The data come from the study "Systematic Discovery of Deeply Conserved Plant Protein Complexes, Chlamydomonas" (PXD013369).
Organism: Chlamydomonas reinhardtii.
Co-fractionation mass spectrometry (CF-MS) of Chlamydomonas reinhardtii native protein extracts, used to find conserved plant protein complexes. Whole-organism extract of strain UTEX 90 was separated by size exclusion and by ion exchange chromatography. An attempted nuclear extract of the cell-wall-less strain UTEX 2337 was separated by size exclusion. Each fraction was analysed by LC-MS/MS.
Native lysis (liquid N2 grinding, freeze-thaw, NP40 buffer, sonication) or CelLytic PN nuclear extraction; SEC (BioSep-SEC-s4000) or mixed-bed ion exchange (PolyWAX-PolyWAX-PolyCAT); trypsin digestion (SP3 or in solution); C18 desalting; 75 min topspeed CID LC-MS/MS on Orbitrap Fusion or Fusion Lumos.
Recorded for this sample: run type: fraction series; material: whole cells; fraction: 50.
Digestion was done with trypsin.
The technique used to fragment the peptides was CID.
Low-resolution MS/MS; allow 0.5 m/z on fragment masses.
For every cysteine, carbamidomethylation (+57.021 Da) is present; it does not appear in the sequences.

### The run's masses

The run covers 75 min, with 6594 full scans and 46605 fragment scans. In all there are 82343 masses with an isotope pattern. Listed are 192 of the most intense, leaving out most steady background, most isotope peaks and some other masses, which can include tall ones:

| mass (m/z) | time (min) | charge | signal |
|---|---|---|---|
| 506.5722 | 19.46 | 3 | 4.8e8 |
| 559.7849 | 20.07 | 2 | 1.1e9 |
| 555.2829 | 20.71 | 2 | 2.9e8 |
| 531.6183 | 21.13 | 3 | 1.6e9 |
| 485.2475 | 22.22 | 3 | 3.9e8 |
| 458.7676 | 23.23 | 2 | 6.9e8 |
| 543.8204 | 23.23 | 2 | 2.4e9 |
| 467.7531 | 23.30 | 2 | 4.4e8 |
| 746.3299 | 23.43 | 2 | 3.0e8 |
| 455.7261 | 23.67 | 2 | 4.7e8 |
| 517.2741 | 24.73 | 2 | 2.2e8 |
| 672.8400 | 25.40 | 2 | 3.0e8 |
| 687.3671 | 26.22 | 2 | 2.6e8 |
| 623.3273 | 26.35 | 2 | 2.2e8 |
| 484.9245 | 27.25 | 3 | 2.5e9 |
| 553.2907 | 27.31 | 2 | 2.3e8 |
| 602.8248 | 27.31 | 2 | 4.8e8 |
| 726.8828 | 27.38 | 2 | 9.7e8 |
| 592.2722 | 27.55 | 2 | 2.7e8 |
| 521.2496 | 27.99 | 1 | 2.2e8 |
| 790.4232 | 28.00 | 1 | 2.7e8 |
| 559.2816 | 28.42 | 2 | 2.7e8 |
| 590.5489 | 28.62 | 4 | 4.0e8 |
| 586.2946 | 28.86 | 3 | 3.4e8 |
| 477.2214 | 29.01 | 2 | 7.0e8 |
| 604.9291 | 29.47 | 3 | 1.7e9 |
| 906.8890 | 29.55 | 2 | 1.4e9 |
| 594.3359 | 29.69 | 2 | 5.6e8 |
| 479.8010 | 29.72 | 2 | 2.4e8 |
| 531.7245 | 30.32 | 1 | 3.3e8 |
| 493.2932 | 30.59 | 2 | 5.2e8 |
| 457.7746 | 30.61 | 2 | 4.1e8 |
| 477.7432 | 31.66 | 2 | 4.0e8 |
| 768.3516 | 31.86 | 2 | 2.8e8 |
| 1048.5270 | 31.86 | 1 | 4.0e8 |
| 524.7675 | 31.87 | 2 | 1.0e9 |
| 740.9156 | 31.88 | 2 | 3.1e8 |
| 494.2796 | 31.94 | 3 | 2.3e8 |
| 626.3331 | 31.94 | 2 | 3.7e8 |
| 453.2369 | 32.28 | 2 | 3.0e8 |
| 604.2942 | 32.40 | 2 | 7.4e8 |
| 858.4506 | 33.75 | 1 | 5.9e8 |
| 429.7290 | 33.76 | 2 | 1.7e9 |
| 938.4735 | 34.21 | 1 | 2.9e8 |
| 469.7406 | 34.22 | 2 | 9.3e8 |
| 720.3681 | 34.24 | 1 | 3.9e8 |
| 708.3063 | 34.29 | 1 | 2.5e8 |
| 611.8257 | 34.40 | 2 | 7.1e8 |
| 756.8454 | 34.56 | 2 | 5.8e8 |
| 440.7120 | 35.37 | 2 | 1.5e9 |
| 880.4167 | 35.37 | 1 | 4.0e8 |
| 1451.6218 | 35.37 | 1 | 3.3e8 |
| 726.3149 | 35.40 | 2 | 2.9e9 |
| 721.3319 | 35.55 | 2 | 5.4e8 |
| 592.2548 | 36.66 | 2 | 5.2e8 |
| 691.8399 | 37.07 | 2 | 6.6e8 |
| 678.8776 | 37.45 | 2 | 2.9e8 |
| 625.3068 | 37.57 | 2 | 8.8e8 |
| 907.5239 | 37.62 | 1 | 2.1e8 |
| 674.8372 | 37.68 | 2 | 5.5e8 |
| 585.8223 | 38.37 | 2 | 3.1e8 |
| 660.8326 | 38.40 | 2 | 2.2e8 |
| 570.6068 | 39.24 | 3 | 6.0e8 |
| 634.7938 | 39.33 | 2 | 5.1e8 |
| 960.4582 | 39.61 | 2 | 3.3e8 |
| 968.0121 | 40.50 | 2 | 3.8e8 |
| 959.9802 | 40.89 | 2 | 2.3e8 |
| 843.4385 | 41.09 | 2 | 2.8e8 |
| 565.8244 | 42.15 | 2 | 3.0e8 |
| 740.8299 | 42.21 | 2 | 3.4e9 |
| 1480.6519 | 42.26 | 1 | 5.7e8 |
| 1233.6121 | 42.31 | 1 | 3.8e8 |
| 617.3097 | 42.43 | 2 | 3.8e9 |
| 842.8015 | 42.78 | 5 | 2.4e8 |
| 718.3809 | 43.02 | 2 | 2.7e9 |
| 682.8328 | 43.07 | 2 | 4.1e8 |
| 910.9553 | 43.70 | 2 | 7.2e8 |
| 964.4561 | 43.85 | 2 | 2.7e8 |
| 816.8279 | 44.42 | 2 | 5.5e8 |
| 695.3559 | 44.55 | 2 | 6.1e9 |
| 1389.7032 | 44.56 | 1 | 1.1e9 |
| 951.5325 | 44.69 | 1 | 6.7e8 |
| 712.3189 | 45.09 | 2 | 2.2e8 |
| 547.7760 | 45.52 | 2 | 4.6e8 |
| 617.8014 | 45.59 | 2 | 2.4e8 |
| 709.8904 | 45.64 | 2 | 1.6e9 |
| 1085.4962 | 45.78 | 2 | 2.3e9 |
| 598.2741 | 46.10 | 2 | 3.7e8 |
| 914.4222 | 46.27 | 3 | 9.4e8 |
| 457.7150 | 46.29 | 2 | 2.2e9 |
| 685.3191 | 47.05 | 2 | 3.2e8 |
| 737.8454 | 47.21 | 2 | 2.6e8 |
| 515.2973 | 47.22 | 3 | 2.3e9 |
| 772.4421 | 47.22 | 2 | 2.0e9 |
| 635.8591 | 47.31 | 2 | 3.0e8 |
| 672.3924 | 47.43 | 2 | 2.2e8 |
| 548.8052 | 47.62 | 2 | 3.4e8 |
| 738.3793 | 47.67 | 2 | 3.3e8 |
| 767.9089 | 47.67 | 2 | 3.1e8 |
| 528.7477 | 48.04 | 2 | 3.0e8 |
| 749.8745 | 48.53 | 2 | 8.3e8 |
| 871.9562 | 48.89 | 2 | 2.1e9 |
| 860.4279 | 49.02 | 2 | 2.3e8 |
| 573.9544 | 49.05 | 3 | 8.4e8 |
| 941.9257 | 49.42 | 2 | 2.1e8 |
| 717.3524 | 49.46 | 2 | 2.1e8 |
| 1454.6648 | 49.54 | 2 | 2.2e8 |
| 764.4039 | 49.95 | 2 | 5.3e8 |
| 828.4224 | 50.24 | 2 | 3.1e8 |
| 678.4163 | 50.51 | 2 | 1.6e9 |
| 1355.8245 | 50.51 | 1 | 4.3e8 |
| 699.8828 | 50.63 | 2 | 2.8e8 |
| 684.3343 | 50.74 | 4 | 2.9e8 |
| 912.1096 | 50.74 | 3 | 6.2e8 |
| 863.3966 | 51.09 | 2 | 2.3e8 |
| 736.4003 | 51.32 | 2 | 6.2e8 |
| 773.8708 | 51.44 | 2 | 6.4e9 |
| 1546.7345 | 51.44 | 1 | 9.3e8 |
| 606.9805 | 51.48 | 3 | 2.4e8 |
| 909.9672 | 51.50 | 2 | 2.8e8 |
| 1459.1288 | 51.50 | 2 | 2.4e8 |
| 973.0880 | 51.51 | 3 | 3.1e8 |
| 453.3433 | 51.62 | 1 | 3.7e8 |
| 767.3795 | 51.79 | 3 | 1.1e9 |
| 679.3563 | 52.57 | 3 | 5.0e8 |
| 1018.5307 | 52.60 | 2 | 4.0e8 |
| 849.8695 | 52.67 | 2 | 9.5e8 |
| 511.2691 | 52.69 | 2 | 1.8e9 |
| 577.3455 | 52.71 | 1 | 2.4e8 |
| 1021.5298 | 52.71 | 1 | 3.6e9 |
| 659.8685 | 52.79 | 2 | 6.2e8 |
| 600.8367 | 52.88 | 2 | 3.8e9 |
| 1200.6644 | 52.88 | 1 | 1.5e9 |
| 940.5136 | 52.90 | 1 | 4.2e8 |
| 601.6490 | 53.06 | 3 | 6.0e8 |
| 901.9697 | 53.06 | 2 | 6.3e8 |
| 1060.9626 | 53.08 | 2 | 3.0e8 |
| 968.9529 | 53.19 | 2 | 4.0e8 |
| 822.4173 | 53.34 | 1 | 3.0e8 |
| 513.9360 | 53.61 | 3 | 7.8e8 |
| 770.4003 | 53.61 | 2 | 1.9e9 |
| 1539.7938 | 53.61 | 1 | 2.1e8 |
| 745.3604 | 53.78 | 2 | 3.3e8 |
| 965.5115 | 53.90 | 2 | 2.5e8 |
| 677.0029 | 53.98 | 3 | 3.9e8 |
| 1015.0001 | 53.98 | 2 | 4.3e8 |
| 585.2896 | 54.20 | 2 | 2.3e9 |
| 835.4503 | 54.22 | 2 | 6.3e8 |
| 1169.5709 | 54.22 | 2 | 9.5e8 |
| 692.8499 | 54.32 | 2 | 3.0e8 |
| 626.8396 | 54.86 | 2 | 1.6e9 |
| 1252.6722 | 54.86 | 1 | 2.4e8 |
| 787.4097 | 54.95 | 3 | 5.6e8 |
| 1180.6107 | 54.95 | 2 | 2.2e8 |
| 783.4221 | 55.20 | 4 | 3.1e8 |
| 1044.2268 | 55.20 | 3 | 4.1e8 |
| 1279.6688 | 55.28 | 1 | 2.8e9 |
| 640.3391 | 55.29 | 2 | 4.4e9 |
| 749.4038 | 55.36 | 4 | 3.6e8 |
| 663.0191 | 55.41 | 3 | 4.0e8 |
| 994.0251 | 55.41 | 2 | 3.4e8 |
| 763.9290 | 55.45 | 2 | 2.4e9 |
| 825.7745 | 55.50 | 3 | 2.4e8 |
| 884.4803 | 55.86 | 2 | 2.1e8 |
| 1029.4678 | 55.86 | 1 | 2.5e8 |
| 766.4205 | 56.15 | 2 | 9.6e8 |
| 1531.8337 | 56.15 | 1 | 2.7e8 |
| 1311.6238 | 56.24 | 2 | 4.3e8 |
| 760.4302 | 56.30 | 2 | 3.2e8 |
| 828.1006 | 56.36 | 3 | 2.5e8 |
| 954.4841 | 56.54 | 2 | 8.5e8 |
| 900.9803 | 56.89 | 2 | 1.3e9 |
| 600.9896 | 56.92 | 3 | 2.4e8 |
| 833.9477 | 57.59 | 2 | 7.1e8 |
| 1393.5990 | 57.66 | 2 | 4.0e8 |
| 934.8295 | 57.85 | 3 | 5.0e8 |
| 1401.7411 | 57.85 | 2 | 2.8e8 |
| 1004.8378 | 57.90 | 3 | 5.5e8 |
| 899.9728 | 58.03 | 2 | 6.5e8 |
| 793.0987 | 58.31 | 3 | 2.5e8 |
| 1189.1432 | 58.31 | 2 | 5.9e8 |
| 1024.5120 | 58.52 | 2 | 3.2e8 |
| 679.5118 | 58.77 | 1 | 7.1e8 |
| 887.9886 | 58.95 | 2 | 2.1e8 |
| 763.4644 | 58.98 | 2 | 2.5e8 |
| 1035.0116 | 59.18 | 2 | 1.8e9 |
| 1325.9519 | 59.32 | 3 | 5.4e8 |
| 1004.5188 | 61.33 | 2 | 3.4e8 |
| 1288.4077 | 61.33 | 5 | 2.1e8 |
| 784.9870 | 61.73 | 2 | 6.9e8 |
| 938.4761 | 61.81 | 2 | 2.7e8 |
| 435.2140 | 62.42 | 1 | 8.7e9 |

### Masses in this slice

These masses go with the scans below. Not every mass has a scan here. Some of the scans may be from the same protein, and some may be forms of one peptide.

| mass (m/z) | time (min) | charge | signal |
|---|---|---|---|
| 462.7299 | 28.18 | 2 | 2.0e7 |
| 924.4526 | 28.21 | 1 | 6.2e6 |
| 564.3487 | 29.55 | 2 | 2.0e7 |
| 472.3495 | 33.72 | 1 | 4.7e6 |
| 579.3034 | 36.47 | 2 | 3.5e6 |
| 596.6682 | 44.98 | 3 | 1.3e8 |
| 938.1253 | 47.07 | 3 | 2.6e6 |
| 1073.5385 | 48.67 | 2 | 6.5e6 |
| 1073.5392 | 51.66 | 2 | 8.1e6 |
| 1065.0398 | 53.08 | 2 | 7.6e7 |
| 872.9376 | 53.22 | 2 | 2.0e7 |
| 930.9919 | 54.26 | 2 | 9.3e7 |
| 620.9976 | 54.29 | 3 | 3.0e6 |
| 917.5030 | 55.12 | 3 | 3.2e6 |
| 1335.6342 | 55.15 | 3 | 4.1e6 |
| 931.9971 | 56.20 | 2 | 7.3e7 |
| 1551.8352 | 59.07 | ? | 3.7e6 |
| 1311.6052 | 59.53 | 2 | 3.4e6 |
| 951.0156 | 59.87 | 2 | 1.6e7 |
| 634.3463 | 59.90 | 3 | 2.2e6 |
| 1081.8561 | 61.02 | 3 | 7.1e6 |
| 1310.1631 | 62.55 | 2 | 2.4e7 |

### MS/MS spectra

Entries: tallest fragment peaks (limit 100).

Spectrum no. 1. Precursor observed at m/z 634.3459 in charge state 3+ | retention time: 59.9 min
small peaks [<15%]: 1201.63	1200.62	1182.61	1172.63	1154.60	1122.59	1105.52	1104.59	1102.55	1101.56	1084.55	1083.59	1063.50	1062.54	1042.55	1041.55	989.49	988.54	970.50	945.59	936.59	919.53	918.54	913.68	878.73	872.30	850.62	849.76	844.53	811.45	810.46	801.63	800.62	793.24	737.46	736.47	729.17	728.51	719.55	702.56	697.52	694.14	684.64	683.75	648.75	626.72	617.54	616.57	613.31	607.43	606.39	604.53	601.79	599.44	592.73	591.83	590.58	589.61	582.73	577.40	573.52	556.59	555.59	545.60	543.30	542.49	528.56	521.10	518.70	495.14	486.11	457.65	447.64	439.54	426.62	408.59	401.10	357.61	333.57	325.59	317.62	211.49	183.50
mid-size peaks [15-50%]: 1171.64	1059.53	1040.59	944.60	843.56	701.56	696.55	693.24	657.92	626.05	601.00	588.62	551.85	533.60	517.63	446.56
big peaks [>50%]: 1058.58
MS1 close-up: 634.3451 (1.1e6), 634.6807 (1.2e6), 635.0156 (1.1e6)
Candidates:
1. SATANTLEEALVIAAEIGK | high
Peaks accounted for:
y4 446.56
y4 isotope 447.64
y9^2+ 457.65
y5 517.63
y5 isotope 518.70
y6 588.62
y6 isotope 589.61
b12^2+ 601.00
b14^2+ 693.24
y7 701.56
y7 isotope 702.56
b16^2+ 793.24
y8 800.62
y8 isotope 801.63
b17^2+ 849.76
y17^2+ 872.30
y9 913.68
b10 988.54
b10 isotope 989.49
b11 1101.56
b11 isotope 1102.55

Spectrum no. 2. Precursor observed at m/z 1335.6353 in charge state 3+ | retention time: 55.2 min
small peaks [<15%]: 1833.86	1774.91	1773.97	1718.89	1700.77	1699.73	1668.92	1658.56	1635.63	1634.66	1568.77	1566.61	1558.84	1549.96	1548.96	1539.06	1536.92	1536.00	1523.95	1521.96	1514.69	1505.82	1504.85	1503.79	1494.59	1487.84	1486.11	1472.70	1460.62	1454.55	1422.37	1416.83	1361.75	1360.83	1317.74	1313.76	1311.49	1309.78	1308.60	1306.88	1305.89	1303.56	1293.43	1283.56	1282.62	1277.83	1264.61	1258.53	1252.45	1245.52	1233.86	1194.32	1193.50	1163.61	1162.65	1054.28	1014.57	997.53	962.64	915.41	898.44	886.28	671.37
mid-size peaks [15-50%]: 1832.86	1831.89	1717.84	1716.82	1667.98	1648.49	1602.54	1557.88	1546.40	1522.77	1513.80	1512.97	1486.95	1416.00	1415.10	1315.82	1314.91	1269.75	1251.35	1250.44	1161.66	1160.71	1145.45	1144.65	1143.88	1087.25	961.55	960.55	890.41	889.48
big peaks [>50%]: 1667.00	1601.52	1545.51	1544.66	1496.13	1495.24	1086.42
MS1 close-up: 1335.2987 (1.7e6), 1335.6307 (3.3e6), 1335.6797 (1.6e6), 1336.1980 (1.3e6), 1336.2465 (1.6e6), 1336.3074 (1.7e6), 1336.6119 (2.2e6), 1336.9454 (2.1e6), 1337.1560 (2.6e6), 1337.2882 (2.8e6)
Candidates:
1. DLNDNVMIVCSIEN(deam)VDPM(ox)GVHTGDSITVAPSQTLTDK at M+2 | fairly high
Peaks accounted for:
b6 671.37
y17^2+ 886.28
y8 889.48
y8 isotope 890.41
b8-17 898.44
b8 915.41
y9 960.55
y9 isotope 961.55
b9-17 or y28^3+ 997.53
b9 1014.57
y21^2+ 1086.42
y22^2+ 1143.88
y11 1160.71
y23^2+ 1193.50
y24^2+ 1250.44
b23^2+ 1264.61
y13 1360.83
y13 isotope 1361.75
y27^2+ 1415.10
b26^2+ 1422.37
b27^2+ 1472.70
y28^2+ 1495.24
b13 1503.79
y29^2+ 1544.66
b29-18^2+ 1548.96
b29^2+ 1557.88
y30^2+ 1601.52
y31^2+ 1667.00
b15-18 1699.73
b15-18 isotope 1700.77

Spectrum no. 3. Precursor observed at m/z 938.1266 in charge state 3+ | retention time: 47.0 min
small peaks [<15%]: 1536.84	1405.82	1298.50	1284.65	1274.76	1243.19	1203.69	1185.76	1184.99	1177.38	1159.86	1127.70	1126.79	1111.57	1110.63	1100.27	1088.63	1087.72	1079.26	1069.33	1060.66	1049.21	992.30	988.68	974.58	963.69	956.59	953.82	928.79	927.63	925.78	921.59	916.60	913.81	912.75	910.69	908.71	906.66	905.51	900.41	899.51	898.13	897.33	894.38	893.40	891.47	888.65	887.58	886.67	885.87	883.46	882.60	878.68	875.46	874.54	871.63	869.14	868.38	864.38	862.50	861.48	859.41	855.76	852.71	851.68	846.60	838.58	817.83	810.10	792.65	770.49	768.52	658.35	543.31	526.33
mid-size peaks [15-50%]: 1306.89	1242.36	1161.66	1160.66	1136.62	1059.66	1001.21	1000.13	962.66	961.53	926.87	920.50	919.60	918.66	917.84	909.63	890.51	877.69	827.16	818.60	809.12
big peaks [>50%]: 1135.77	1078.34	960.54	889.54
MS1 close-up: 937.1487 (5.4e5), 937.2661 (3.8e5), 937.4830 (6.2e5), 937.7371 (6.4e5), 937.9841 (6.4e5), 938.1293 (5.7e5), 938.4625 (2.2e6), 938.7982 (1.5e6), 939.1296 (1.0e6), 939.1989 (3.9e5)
Candidates:
1. SIENVDPMGVHTGDSITVAPSQTLTDK | high
Peaks accounted for:
b5-17 526.33
b5 543.31
b6 658.35
b15^2+ 770.49
y7 792.65
b16^2+ 827.16
b8-18 or b17-18^2+ 868.38
y25^3+ or y8-18 871.63
b17^2+ 877.69
y17^2+ 885.87
y8 889.54
y8 isotope 890.51
y9 960.54
y9 isotope 961.53
b19^2+ 962.66
y10 1059.66
y10 isotope 1060.66
y21^2+ 1078.34
y22^2+ 1135.77
y11 1160.66
y11 isotope 1161.66
y24^2+ 1242.36
y25^2+ 1306.89

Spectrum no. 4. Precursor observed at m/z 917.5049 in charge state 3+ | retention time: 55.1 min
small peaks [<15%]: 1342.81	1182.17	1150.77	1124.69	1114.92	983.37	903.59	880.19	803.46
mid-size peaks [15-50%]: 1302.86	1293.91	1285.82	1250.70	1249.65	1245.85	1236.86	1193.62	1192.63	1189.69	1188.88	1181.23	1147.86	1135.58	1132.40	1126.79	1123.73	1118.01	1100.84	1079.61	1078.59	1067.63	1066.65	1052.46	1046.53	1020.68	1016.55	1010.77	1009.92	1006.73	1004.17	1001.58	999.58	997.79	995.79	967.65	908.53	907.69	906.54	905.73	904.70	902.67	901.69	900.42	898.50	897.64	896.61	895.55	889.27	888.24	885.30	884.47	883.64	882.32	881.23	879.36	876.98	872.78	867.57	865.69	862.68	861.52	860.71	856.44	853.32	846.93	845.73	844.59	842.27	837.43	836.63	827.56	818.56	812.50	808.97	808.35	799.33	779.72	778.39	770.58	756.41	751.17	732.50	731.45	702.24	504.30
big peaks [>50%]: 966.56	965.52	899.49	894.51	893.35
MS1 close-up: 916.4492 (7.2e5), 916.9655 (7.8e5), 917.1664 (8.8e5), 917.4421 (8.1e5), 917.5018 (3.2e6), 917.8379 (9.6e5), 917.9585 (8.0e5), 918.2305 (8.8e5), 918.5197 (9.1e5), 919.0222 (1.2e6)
Candidates:
1. YPIIIRPAFTLGGTGGGIAYNIDELK at M+1 | high
Peaks accounted for:
y4 504.30
y6 731.45
y6 isotope 732.50
b14^2+ 751.17
b6 756.41
b15^2+ 779.72
b16^2+ 808.35
b17^2+ 836.63
b18^2+ 893.35
y7 894.51
y7 isotope 895.55
y8 965.52
y8 isotope 966.56
y20^2+ 997.79
y9 1078.59
y9 isotope 1079.61
y22^2+ 1132.40
y10 1135.58
b23^2+ 1181.23
y23^2+ 1188.88
y11 1192.63
y11 isotope 1193.62
b24^2+ 1245.85
y12 1249.65
y12 isotope 1250.70
b11 1285.82
b12 1342.81

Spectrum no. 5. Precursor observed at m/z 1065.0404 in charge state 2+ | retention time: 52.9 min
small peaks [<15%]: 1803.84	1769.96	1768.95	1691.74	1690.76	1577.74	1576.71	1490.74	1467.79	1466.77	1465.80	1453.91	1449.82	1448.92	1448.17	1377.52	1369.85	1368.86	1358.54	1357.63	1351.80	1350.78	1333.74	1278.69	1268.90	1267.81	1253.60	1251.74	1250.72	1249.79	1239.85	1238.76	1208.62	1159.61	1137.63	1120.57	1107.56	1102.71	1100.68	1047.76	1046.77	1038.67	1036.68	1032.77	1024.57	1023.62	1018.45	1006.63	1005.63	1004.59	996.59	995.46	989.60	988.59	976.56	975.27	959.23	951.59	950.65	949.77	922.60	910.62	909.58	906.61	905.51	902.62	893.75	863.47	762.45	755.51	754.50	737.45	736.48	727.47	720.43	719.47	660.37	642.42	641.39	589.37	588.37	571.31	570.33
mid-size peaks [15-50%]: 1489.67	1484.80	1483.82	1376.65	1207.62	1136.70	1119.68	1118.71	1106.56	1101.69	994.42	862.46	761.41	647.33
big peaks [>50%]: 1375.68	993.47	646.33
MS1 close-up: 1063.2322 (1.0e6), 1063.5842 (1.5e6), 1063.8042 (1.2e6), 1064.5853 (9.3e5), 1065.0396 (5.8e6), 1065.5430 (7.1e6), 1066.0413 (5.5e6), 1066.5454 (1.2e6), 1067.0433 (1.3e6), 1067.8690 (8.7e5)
Candidates:
1. VILLNSNPATIMTDPGMADR | high
Peaks accounted for:
y6 646.33
y6 isotope 647.33
b7-18 736.48
b7-17 737.45
b7 754.50
b7 isotope 755.51
y7 761.41
y7 isotope 762.45
y8 862.46
y8 isotope 863.47
b9-17 905.51
b9-17 isotope 906.61
b9 922.60
y18^2+ 959.23
y9 993.47
y9 isotope 994.42
b10-18 1005.63
b10 1023.62
b10 isotope 1024.57
y10 1106.56
y10 isotope 1107.56
b11-18 1118.71
b11 1136.70
b11 isotope 1137.63
y11 1207.62
y11 isotope 1208.62
b12-18 1249.79
b12-17 1250.72
b12-17 isotope 1251.74
b12 1267.81
b12 isotope 1268.90
y12 1278.69
b13-18 1350.78
y13-18 1357.63
y13-18 isotope 1358.54
b13 1368.86
b13 isotope 1369.85
y13 1375.68
y13 isotope 1376.65
b14-18 1465.80
b14-17 1466.77
b14-17 isotope 1467.79
b14 1483.82
b14 isotope 1484.80
y14 1489.67
y14 isotope 1490.74
y15 1576.71
y15 isotope 1577.74
y16 1690.76
y16 isotope 1691.74
b17 1768.95
b17 isotope 1769.96
y17 1803.84

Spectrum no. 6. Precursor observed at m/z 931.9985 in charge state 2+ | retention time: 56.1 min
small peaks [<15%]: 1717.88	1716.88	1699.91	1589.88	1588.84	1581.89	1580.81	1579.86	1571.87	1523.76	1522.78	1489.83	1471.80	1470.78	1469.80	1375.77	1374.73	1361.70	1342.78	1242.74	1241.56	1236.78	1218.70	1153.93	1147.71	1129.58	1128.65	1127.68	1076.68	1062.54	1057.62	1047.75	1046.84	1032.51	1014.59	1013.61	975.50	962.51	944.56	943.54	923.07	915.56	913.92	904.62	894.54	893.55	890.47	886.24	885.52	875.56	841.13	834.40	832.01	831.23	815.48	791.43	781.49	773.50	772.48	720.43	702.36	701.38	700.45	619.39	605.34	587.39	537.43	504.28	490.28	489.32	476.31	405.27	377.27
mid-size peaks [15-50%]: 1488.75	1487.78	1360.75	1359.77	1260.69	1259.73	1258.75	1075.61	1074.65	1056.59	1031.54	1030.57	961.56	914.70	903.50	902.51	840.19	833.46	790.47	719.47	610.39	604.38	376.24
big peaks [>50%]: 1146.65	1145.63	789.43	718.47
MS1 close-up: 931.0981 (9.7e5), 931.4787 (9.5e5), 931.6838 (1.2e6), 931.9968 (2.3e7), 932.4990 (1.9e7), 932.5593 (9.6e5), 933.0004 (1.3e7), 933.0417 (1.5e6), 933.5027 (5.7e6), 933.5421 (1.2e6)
Candidates:
1. LAVGYTLDQIANDITQK | high
Peaks accounted for:
y3 376.24
y3 isotope 377.27
a5 476.31
y4 489.32
b5 504.28
b6-18 or y5-17 587.39
y5 604.38
b6 605.34
b7-18 or y6-18 700.45
y6 or b7 718.47
y7-17 772.48
y7-17 isotope 773.50
y14-18^2+ 781.49
y7 789.43
y7 isotope 790.47
b8-18 815.48
b8 833.46
b8 isotope 834.40
y15^2+ 840.19
y16^2+ 875.56
y8-17 885.52
y8 902.51
y8 isotope 903.50
parent-18^2+ 923.07
b9-18 943.54
b9 961.56
b9 isotope 962.51
y9-17 1013.61
y9 1030.57
y9 isotope 1031.54
b10-18 1056.59
b10 1074.65
b10 isotope 1075.61
b11-18 1127.68
y10 1145.63
y10 isotope 1146.65
y11 1258.75
y12-17 1342.78
y12 1359.77
y12 isotope 1360.75
b13 1374.73
b13 isotope 1375.77
b14-18 1469.80
b14-17 1470.78
b14-17 isotope 1471.80
b14 1487.78
b14 isotope 1488.75
y13 1522.78
y13 isotope 1523.76
b15-17 1571.87
y14 1579.86
y14 isotope 1580.81
b15 1588.84
b15 isotope 1589.88
b16-17 1699.91
b16 1716.88
b16 isotope 1717.88

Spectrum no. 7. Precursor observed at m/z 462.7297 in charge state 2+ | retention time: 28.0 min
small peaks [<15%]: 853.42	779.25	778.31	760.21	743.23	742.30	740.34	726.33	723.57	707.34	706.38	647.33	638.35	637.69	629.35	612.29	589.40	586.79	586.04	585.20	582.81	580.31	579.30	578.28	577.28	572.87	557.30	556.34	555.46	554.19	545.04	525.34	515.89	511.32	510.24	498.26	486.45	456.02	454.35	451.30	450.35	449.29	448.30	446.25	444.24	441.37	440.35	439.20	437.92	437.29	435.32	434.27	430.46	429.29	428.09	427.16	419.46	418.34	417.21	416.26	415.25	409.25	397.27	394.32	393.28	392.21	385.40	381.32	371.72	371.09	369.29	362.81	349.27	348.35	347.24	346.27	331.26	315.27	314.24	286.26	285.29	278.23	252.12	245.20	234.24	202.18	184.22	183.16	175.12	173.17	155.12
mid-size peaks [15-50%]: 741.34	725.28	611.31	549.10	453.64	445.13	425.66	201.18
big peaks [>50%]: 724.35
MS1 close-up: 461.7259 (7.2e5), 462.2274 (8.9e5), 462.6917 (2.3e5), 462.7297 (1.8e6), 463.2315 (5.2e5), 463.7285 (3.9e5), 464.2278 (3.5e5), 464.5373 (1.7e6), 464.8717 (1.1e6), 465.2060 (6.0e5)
Candidates:
1. AELTTMMK | high
Peaks accounted for:
a2 173.17
b2-18 183.16
b2 201.18
y2 278.23
b3 314.24
y3 409.25
b4 415.25
parent-18^2+ 453.64
y4 510.24
y4 isotope 511.32
y5 611.31
y5 isotope 612.29
b6-18 629.35
y6-18 706.38
y6 724.35
y6 isotope 725.28
b7 778.31
b7 isotope 779.25

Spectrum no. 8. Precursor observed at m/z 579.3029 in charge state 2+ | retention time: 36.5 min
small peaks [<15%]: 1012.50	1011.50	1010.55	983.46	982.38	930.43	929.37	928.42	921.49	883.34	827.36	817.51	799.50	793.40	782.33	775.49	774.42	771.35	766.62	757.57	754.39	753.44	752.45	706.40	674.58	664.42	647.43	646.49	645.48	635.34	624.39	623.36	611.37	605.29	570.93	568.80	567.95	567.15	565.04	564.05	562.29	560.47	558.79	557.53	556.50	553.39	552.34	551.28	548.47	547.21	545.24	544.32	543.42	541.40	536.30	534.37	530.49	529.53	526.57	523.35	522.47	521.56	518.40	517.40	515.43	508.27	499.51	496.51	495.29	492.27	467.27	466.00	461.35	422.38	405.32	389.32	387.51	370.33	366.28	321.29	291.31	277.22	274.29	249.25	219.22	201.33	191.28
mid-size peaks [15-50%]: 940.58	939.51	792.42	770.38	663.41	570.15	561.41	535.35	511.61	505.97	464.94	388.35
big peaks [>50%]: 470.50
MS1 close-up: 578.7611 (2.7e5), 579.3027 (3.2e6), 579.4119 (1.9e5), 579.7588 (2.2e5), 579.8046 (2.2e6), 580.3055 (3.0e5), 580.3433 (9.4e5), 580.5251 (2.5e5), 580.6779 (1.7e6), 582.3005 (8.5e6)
Candidates:
1. FAFEKFPGSK | high
Peaks accounted for:
b2 219.22
b3 366.28
y4 388.35
y4 isotope 389.32
a4 467.27
y8^2+ 470.50
b4 495.29
y9^2+ 505.97
y5 535.35
y5 isotope 536.30
parent-18^2+ 570.15
b5-18 605.29
b5 623.36
b5 isotope 624.39
y6 663.41
y6 isotope 664.42
b6-18 752.45
b6 770.38
b6 isotope 771.35
y7-18 774.42
y7 792.42
y7 isotope 793.40
y8-18 921.49
y8 939.51
y8 isotope 940.58
y9 1010.55
b9 1011.50
b9 isotope 1012.50

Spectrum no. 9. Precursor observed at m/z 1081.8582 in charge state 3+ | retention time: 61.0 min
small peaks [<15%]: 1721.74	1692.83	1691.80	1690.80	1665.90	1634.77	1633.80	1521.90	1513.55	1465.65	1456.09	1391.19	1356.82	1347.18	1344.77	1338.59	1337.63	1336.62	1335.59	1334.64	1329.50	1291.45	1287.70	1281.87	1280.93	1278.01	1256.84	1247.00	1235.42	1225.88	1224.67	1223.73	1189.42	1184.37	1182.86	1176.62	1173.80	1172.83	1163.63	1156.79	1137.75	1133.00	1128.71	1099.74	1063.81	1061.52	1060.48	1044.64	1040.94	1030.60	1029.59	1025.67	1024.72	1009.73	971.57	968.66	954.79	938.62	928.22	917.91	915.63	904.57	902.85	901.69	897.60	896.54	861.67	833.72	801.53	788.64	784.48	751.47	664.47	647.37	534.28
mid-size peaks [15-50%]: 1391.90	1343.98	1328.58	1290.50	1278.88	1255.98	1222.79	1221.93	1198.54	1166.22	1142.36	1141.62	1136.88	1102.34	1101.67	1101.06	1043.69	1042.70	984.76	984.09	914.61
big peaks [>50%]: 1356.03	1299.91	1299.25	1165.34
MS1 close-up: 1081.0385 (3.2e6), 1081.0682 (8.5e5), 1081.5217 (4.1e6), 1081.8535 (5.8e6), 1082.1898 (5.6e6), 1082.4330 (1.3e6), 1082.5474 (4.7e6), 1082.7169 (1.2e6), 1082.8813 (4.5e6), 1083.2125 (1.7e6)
Candidates:
1. DINTIMIIGAGPIVIGQACEFDYSGTQACK at M+1 | fairly high
Peaks accounted for:
y6-17 647.37
y6 664.47
y7 751.47
b7-17 784.48
b7 801.53
y15^2+ 861.67
b8-17 or y8-17 897.60
y8 or b8 914.61
y16^2+ 917.91
b9 971.57
y9 1029.59
b10 1042.70
b10 isotope 1043.69
y19-18^2+ 1063.81
b11 1099.74
y20^2+ 1101.06
y21^2+ 1136.88
y22^2+ or b22^2+ 1165.34
y10 1176.62
y23^2+ 1221.93
y11-18 1287.70
b24^2+ 1290.50
y25^2+ 1343.98
b14-17 or y26-17^2+ 1391.90
y12 1465.65
b15 1521.90
y15 1721.74

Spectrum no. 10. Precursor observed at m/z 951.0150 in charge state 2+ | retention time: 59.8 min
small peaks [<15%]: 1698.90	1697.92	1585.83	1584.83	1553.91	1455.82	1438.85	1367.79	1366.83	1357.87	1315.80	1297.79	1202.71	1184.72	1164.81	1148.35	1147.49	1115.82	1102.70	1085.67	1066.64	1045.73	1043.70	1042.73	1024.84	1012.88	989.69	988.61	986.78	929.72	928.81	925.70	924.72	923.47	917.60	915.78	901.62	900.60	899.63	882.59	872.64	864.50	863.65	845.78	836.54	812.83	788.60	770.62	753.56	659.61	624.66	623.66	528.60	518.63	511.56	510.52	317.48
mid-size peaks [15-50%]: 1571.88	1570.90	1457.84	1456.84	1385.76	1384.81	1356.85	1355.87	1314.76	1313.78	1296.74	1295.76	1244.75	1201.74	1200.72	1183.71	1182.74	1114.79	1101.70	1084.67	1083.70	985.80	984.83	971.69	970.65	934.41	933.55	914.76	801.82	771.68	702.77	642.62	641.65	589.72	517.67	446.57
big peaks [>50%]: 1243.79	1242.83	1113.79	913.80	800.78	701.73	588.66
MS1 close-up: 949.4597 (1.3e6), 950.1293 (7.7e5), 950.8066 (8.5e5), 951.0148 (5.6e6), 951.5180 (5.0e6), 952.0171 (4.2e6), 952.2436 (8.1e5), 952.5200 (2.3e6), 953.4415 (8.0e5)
Same neutral mass as scan 1, in a different charge state and at about the same time. Recurring here: that scan's b10, b11, y4, y5, y6, y7, y8 and y9.
Candidates:
1. SATANTLEEALVIAAEIGK | high
Peaks accounted for:
y3 317.48
y4 446.57
y5 517.67
y5 isotope 518.63
y6 588.66
y6 isotope 589.72
b7 659.61
y7 701.73
y7 isotope 702.77
b8-18 770.62
b8-17 771.68
b8 788.60
y8 800.78
y8 isotope 801.82
b9-18 899.63
b9-17 900.60
b9-17 isotope 901.62
y9 913.80
y9 isotope 914.76
b9 917.60
b10-18 970.65
y10 984.83
y10 isotope 985.80
b10 988.61
b10 isotope 989.69
b11-18 1083.70
b11 1101.70
b11 isotope 1102.70
y11 1113.79
y11 isotope 1114.79
b12-18 1182.74
b12 1200.72
y12 1242.83
y12 isotope 1243.79
b13-18 1295.76
b13-17 1296.74
b13-17 isotope 1297.79
b13 1313.78
b13 isotope 1314.76
y13 1355.87
y13 isotope 1356.85
b14-18 1366.83
b14-17 1367.79
b14 1384.81
b14 isotope 1385.76
b15-17 or y14-18 1438.85
b15 1455.82
y14 1456.84
y14 isotope 1457.84
y15-17 1553.91
y15 1570.90
y15 isotope 1571.88
b16 1584.83
b16 isotope 1585.83
b17 1697.92

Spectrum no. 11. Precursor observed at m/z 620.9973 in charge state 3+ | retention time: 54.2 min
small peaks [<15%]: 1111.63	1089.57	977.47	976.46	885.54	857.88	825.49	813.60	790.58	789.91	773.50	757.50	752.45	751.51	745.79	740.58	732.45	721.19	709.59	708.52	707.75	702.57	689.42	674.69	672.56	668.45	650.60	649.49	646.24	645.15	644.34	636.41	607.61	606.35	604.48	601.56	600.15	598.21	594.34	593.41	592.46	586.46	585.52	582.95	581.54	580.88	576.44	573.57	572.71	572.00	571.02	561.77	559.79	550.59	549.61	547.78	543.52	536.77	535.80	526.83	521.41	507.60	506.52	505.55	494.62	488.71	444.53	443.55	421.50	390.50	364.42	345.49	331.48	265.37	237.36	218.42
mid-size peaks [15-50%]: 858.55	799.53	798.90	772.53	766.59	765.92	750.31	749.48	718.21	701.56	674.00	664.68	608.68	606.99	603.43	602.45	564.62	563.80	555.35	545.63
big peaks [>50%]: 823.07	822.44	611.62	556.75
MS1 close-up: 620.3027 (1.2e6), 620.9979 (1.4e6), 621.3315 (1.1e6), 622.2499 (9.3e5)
Candidates:
1. TYVGPMTPELAEQILAK | high
Peaks accounted for:
b2 265.37
y3 331.48
b3 364.42
y8^2+ 443.55
y4 444.53
b10^2+ 545.63
y10^2+ 556.75
b11-18^2+ 572.00
b11^2+ 580.88
y11^2+ 606.99
b12-18^2+ 636.41
b6 649.49
y12^2+ 672.56
y6 701.56
y6 isotope 702.57
b13^2+ 709.59
y13^2+ 721.19
b7-18 732.45
y14^2+ 749.48
b7 750.31
b14^2+ 765.92
y7 772.53
y7 isotope 773.50
y15^2+ 798.90
b15^2+ 822.44
b16^2+ 857.88
y8 885.54
b9 976.46
b9 isotope 977.47
b10 1089.57
y10 1111.63

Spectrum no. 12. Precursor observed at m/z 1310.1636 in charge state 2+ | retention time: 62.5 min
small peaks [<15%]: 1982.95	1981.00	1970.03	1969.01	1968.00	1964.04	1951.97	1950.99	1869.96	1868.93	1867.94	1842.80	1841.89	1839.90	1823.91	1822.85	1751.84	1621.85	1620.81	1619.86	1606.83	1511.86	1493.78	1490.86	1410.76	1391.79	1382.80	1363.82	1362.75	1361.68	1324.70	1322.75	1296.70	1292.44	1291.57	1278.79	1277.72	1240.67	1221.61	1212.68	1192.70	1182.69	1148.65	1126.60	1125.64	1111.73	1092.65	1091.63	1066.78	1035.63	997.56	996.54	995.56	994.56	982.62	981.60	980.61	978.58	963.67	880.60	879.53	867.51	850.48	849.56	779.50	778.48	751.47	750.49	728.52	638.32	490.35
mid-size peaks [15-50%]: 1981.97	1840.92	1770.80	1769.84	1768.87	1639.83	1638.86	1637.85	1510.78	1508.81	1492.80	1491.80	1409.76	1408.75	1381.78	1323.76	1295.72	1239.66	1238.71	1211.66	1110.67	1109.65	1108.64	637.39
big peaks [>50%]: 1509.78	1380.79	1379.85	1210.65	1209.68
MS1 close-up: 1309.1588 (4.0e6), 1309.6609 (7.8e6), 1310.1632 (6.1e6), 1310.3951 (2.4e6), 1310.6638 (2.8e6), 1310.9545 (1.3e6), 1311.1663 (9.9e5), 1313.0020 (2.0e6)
Candidates:
1. IFILYQAMEEGLTNDELFELTK at M+2 | high
Peaks accounted for:
y4 490.35
y5 637.39
y5 isotope 638.32
b6 778.48
b7 849.56
y7 879.53
y7 isotope 880.60
b8-17 963.67
b8 980.61
y8 994.56
y8 isotope 995.56
b9-17 1092.65
y9 1108.64
b9 1109.65
b9 isotope 1110.67
y10-17 1192.70
y10 1209.68
y10 isotope 1210.65
b10-17 1221.61
b10 1238.71
b11-18 1277.72
b11 1295.72
b11 isotope 1296.70
y11 1322.75
y12-18 1361.68
y12-17 1362.75
y12-17 isotope 1363.82
y12 1379.85
b12-17 1391.79
b12 1408.75
y13-18 1490.86
b13-18 or y13-17 1491.80
y13 1508.81
b13 1509.78
b13 isotope 1510.78
b14-17 1606.83
y14-18 1619.86
y14-17 1620.81
y14-17 isotope 1621.85
y14 1637.85
y15-17 1751.84
y15 1768.87
y16-17 1822.85
y16-17 isotope 1823.91
y16 1839.90
b16 1867.94
y17-17 1950.99
y17-17 isotope 1951.97
b17-17 1964.04
y17 1968.00
b17 1981.00

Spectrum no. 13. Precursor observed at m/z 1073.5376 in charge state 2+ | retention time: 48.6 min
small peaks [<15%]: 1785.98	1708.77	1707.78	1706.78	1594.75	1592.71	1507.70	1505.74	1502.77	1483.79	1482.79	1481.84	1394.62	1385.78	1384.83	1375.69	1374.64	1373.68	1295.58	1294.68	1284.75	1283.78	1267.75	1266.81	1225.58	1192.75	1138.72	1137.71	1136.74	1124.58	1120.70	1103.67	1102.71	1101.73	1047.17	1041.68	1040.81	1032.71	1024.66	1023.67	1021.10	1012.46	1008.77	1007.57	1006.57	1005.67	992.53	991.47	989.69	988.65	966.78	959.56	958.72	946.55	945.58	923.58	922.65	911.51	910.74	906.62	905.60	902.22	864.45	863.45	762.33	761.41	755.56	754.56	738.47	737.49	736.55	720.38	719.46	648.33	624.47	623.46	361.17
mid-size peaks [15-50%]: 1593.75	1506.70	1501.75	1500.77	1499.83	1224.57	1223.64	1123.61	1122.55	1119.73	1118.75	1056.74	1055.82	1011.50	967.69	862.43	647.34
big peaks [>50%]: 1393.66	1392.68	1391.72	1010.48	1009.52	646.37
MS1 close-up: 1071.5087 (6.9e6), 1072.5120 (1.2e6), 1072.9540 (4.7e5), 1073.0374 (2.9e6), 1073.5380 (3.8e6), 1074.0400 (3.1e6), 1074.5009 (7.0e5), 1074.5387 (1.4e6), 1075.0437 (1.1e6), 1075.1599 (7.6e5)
Candidates:
1. VILLNSN(deam)PATIM(ox)TDPGMADR | low
2. VILLN(deam)SNPATIM(ox)TDPGMADR | very low
3. VILLNSNPATIM(ox)TDPGMADR at M+1 | very low
The extra dalton could be deamidation or an isotope peak.
Fragments explained for the first candidate:
y3 361.17
b6-17 623.46
y6 646.37
y6 isotope 647.34
b7-18 737.49
y7 761.41
y7 isotope 762.33
y8 862.43
y8 isotope 863.45
b9-18 905.60
b9 923.58
y18^2+ 967.69
y9-18 991.47
y9-17 992.53
b10-18 1006.57
y9 1009.52
y9 isotope 1010.48
b11-18 1119.73
y10 1122.55
b11 1137.71
b11 isotope 1138.72
y11 1223.64
b12-18 1266.81
b12 1284.75
y12 1294.68
y13-18 1373.68
y13-17 1374.64
y13-17 isotope 1375.69
b13 1385.78
y13 1391.72
b14-18 1482.79
b14-17 1483.79
b14 1500.77
b14 isotope 1501.75
y14 1506.70
y14 isotope 1507.70
y15 1593.75
y15 isotope 1594.75
y16 1707.78
y16 isotope 1708.77
b17 1785.98

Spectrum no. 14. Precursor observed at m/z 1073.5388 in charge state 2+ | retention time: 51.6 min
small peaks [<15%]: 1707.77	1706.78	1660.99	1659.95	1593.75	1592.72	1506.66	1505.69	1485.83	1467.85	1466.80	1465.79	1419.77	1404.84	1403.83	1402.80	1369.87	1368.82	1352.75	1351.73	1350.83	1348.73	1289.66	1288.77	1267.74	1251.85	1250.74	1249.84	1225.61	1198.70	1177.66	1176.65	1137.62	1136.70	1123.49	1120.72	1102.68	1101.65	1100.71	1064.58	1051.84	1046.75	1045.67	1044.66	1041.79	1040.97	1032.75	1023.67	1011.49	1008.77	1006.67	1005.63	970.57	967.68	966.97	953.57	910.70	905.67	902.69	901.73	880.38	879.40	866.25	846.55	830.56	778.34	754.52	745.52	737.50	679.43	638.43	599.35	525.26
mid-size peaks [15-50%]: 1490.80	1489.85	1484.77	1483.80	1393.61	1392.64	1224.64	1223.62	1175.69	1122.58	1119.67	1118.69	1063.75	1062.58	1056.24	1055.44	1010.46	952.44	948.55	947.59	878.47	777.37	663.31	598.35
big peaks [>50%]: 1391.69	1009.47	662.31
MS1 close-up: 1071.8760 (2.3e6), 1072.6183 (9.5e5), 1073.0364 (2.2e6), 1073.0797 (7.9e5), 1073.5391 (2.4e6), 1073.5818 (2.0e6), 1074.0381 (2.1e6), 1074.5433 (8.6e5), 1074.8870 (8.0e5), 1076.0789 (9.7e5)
Candidates:
1. VILLNSNPATIMTDPGM(ox)ADR at M+1 | fairly high
2. VILLNSNPATIMTDP(ox)GMADR at M+1 | very low
Same sequence; the site is what is uncertain.
Fragments explained for the first candidate:
y6 662.31
y6 isotope 663.31
b7-17 737.50
b7 754.52
y7 777.37
y7 isotope 778.34
y8 878.47
y8 isotope 879.40
b9-17 905.67
y17^2+ 910.70
y18^2+ 966.97
b10-18 1005.63
y9 1009.47
y9 isotope 1010.46
b10 1023.67
b11-18 1118.69
y10 1122.58
y10 isotope 1123.49
b11 1136.70
b11 isotope 1137.62
y11 1223.62
y11 isotope 1224.64
b12-18 1249.84
b12-17 1250.74
b12-17 isotope 1251.85
b12 1267.74
b13-18 1350.83
b13-17 1351.73
b13-17 isotope 1352.75
b13 1368.82
b13 isotope 1369.87
y13 1391.69
y13 isotope 1392.64
b14-18 1465.79
b14-17 1466.80
b14-17 isotope 1467.85
b14 1483.80
b14 isotope 1484.77
y14 1505.69
y14 isotope 1506.66
y15 1592.72
y15 isotope 1593.75
y16 1706.78
y16 isotope 1707.77

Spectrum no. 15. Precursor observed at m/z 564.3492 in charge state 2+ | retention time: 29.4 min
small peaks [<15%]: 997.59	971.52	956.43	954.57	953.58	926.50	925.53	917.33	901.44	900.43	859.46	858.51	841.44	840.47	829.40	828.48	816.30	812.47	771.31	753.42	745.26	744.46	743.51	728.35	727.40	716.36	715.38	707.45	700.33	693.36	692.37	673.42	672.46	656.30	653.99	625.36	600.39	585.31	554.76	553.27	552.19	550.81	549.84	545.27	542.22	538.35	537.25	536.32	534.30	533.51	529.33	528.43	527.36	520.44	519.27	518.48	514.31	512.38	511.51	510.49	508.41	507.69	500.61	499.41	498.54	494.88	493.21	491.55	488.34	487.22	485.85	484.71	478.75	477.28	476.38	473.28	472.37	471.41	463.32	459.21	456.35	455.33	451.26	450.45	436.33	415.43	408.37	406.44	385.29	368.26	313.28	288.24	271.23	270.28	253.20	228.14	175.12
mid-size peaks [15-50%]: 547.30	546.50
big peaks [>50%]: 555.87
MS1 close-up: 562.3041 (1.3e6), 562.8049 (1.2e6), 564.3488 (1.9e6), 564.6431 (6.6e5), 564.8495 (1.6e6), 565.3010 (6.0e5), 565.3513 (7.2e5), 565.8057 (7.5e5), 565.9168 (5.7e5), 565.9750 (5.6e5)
Candidates:
1. LRDASIAIIR | high
Peaks accounted for:
y1 175.12
b2-17 253.20
y2 288.24
b3 385.29
y4 472.37
y4 isotope 473.28
y5 585.31
b6 656.30
y6 672.46
y6 isotope 673.42
b7 727.40
b7 isotope 728.35
y7 743.51
y7 isotope 744.46
b8 840.47
y8 858.51
y8 isotope 859.46
b9 953.58
b9 isotope 954.57

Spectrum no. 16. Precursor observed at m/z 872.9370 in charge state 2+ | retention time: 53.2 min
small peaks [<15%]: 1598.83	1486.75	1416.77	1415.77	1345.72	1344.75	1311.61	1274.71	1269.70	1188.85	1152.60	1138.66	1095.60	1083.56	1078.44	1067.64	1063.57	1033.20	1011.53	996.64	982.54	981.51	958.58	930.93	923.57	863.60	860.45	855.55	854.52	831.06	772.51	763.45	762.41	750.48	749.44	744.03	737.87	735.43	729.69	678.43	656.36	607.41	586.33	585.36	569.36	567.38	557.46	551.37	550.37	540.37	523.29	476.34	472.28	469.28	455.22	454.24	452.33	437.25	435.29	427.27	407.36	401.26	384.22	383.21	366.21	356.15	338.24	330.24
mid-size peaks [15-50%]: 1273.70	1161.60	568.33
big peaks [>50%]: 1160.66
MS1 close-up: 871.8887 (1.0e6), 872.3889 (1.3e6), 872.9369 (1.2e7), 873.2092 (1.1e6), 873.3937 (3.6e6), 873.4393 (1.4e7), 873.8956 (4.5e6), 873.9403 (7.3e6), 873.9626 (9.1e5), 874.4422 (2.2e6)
Candidates:
1. SGNAAALPWQAAMSEIK | high
Peaks accounted for:
b5-17 384.22
b6-18 454.24
b6-17 455.22
b6 472.28
b7-18 567.38
b7-17 568.33
b7-17 isotope 569.36
b7 585.36
b7 isotope 586.33
y7 749.44
y7 isotope 750.48
y10 1160.66
y10 isotope 1161.60
y11 1273.70
y11 isotope 1274.71
y12 1344.75
y12 isotope 1345.72
y13 1415.77
y13 isotope 1416.77

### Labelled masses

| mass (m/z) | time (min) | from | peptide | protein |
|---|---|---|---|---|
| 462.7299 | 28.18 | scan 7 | AELTTMMK | Carbamoyl phosphate synthase arginine-specific large chain, chloroplastic (A0A2K3DGA4) |
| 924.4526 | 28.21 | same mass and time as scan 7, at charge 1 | AELTTMMK | Carbamoyl phosphate synthase arginine-specific large chain, chloroplastic (A0A2K3DGA4) |
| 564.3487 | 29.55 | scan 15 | LRDASIAIIR | Carbamoyl phosphate synthase arginine-specific large chain, chloroplastic (A0A2K3DGA4) |
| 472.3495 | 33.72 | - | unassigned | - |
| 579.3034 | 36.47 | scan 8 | FAFEKFPGSK | Carbamoyl phosphate synthase arginine-specific large chain, chloroplastic (A0A2K3DGA4) |
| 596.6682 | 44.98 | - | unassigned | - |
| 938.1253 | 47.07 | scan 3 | SIENVDPMGVHTGDSITVAPSQTLTDK | Carbamoyl phosphate synthase arginine-specific large chain, chloroplastic (A0A2K3DGA4) |
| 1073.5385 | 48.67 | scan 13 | VILLNSN(deam)PATIM(ox)TDPGMADR (uncertain) | Carbamoyl phosphate synthase arginine-specific large chain, chloroplastic (A0A2K3DGA4) |
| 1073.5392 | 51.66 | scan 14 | VILLNSNPATIMTDPGM(ox)ADR at M+1 (site uncertain) | Carbamoyl phosphate synthase arginine-specific large chain, chloroplastic (A0A2K3DGA4) |
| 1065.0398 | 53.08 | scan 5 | VILLNSNPATIMTDPGMADR | Carbamoyl phosphate synthase arginine-specific large chain, chloroplastic (A0A2K3DGA4) |
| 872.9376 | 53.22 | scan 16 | SGNAAALPWQAAMSEIK | Carbamoyl phosphate synthase arginine-specific large chain, chloroplastic (A0A2K3DGA4) |
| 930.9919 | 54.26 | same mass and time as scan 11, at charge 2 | TYVGPMTPELAEQILAK | Carbamoyl phosphate synthase arginine-specific large chain, chloroplastic (A0A2K3DGA4) |
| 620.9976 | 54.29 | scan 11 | TYVGPMTPELAEQILAK | Carbamoyl phosphate synthase arginine-specific large chain, chloroplastic (A0A2K3DGA4) |
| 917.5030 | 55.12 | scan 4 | YPIIIRPAFTLGGTGGGIAYNIDELK at M+1 | Carbamoyl phosphate synthase arginine-specific large chain, chloroplastic (A0A2K3DGA4) |
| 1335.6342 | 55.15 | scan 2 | DLNDNVMIVCSIEN(deam)VDPM(ox)GVHTGDSITVAPSQTLTDK at M+2 | Carbamoyl phosphate synthase arginine-specific large chain, chloroplastic (A0A2K3DGA4) |
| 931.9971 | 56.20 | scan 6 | LAVGYTLDQIANDITQK | Carbamoyl phosphate synthase arginine-specific large chain, chloroplastic (A0A2K3DGA4) |
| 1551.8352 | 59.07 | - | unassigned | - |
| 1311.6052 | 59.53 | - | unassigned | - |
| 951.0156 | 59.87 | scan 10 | SATANTLEEALVIAAEIGK | Carbamoyl phosphate synthase arginine-specific large chain, chloroplastic (A0A2K3DGA4) |
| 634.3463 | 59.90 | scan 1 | SATANTLEEALVIAAEIGK | Carbamoyl phosphate synthase arginine-specific large chain, chloroplastic (A0A2K3DGA4) |
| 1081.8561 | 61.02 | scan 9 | DINTIMIIGAGPIVIGQACEFDYSGTQACK at M+1 | Carbamoyl phosphate synthase arginine-specific large chain, chloroplastic (A0A2K3DGA4) |
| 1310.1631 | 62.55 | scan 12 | IFILYQAMEEGLTNDELFELTK at M+2 | Carbamoyl phosphate synthase arginine-specific large chain, chloroplastic (A0A2K3DGA4) |

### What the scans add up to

- Scans 1, 2, 3, 4, 5, 6, 7, 8, 9, 10, 11, 12, 13, 14, 15 and 16: 13 peptides of Carbamoyl phosphate synthase arginine-specific large chain, chloroplastic (CHLRE_08g358580v5, A0A2K3DGA4). These scans cover residues 66-82, 86-115, 124-160, 226-270, 304-340, 345-354, 407-423, 442-459 and 515-536 of its 1177 residues.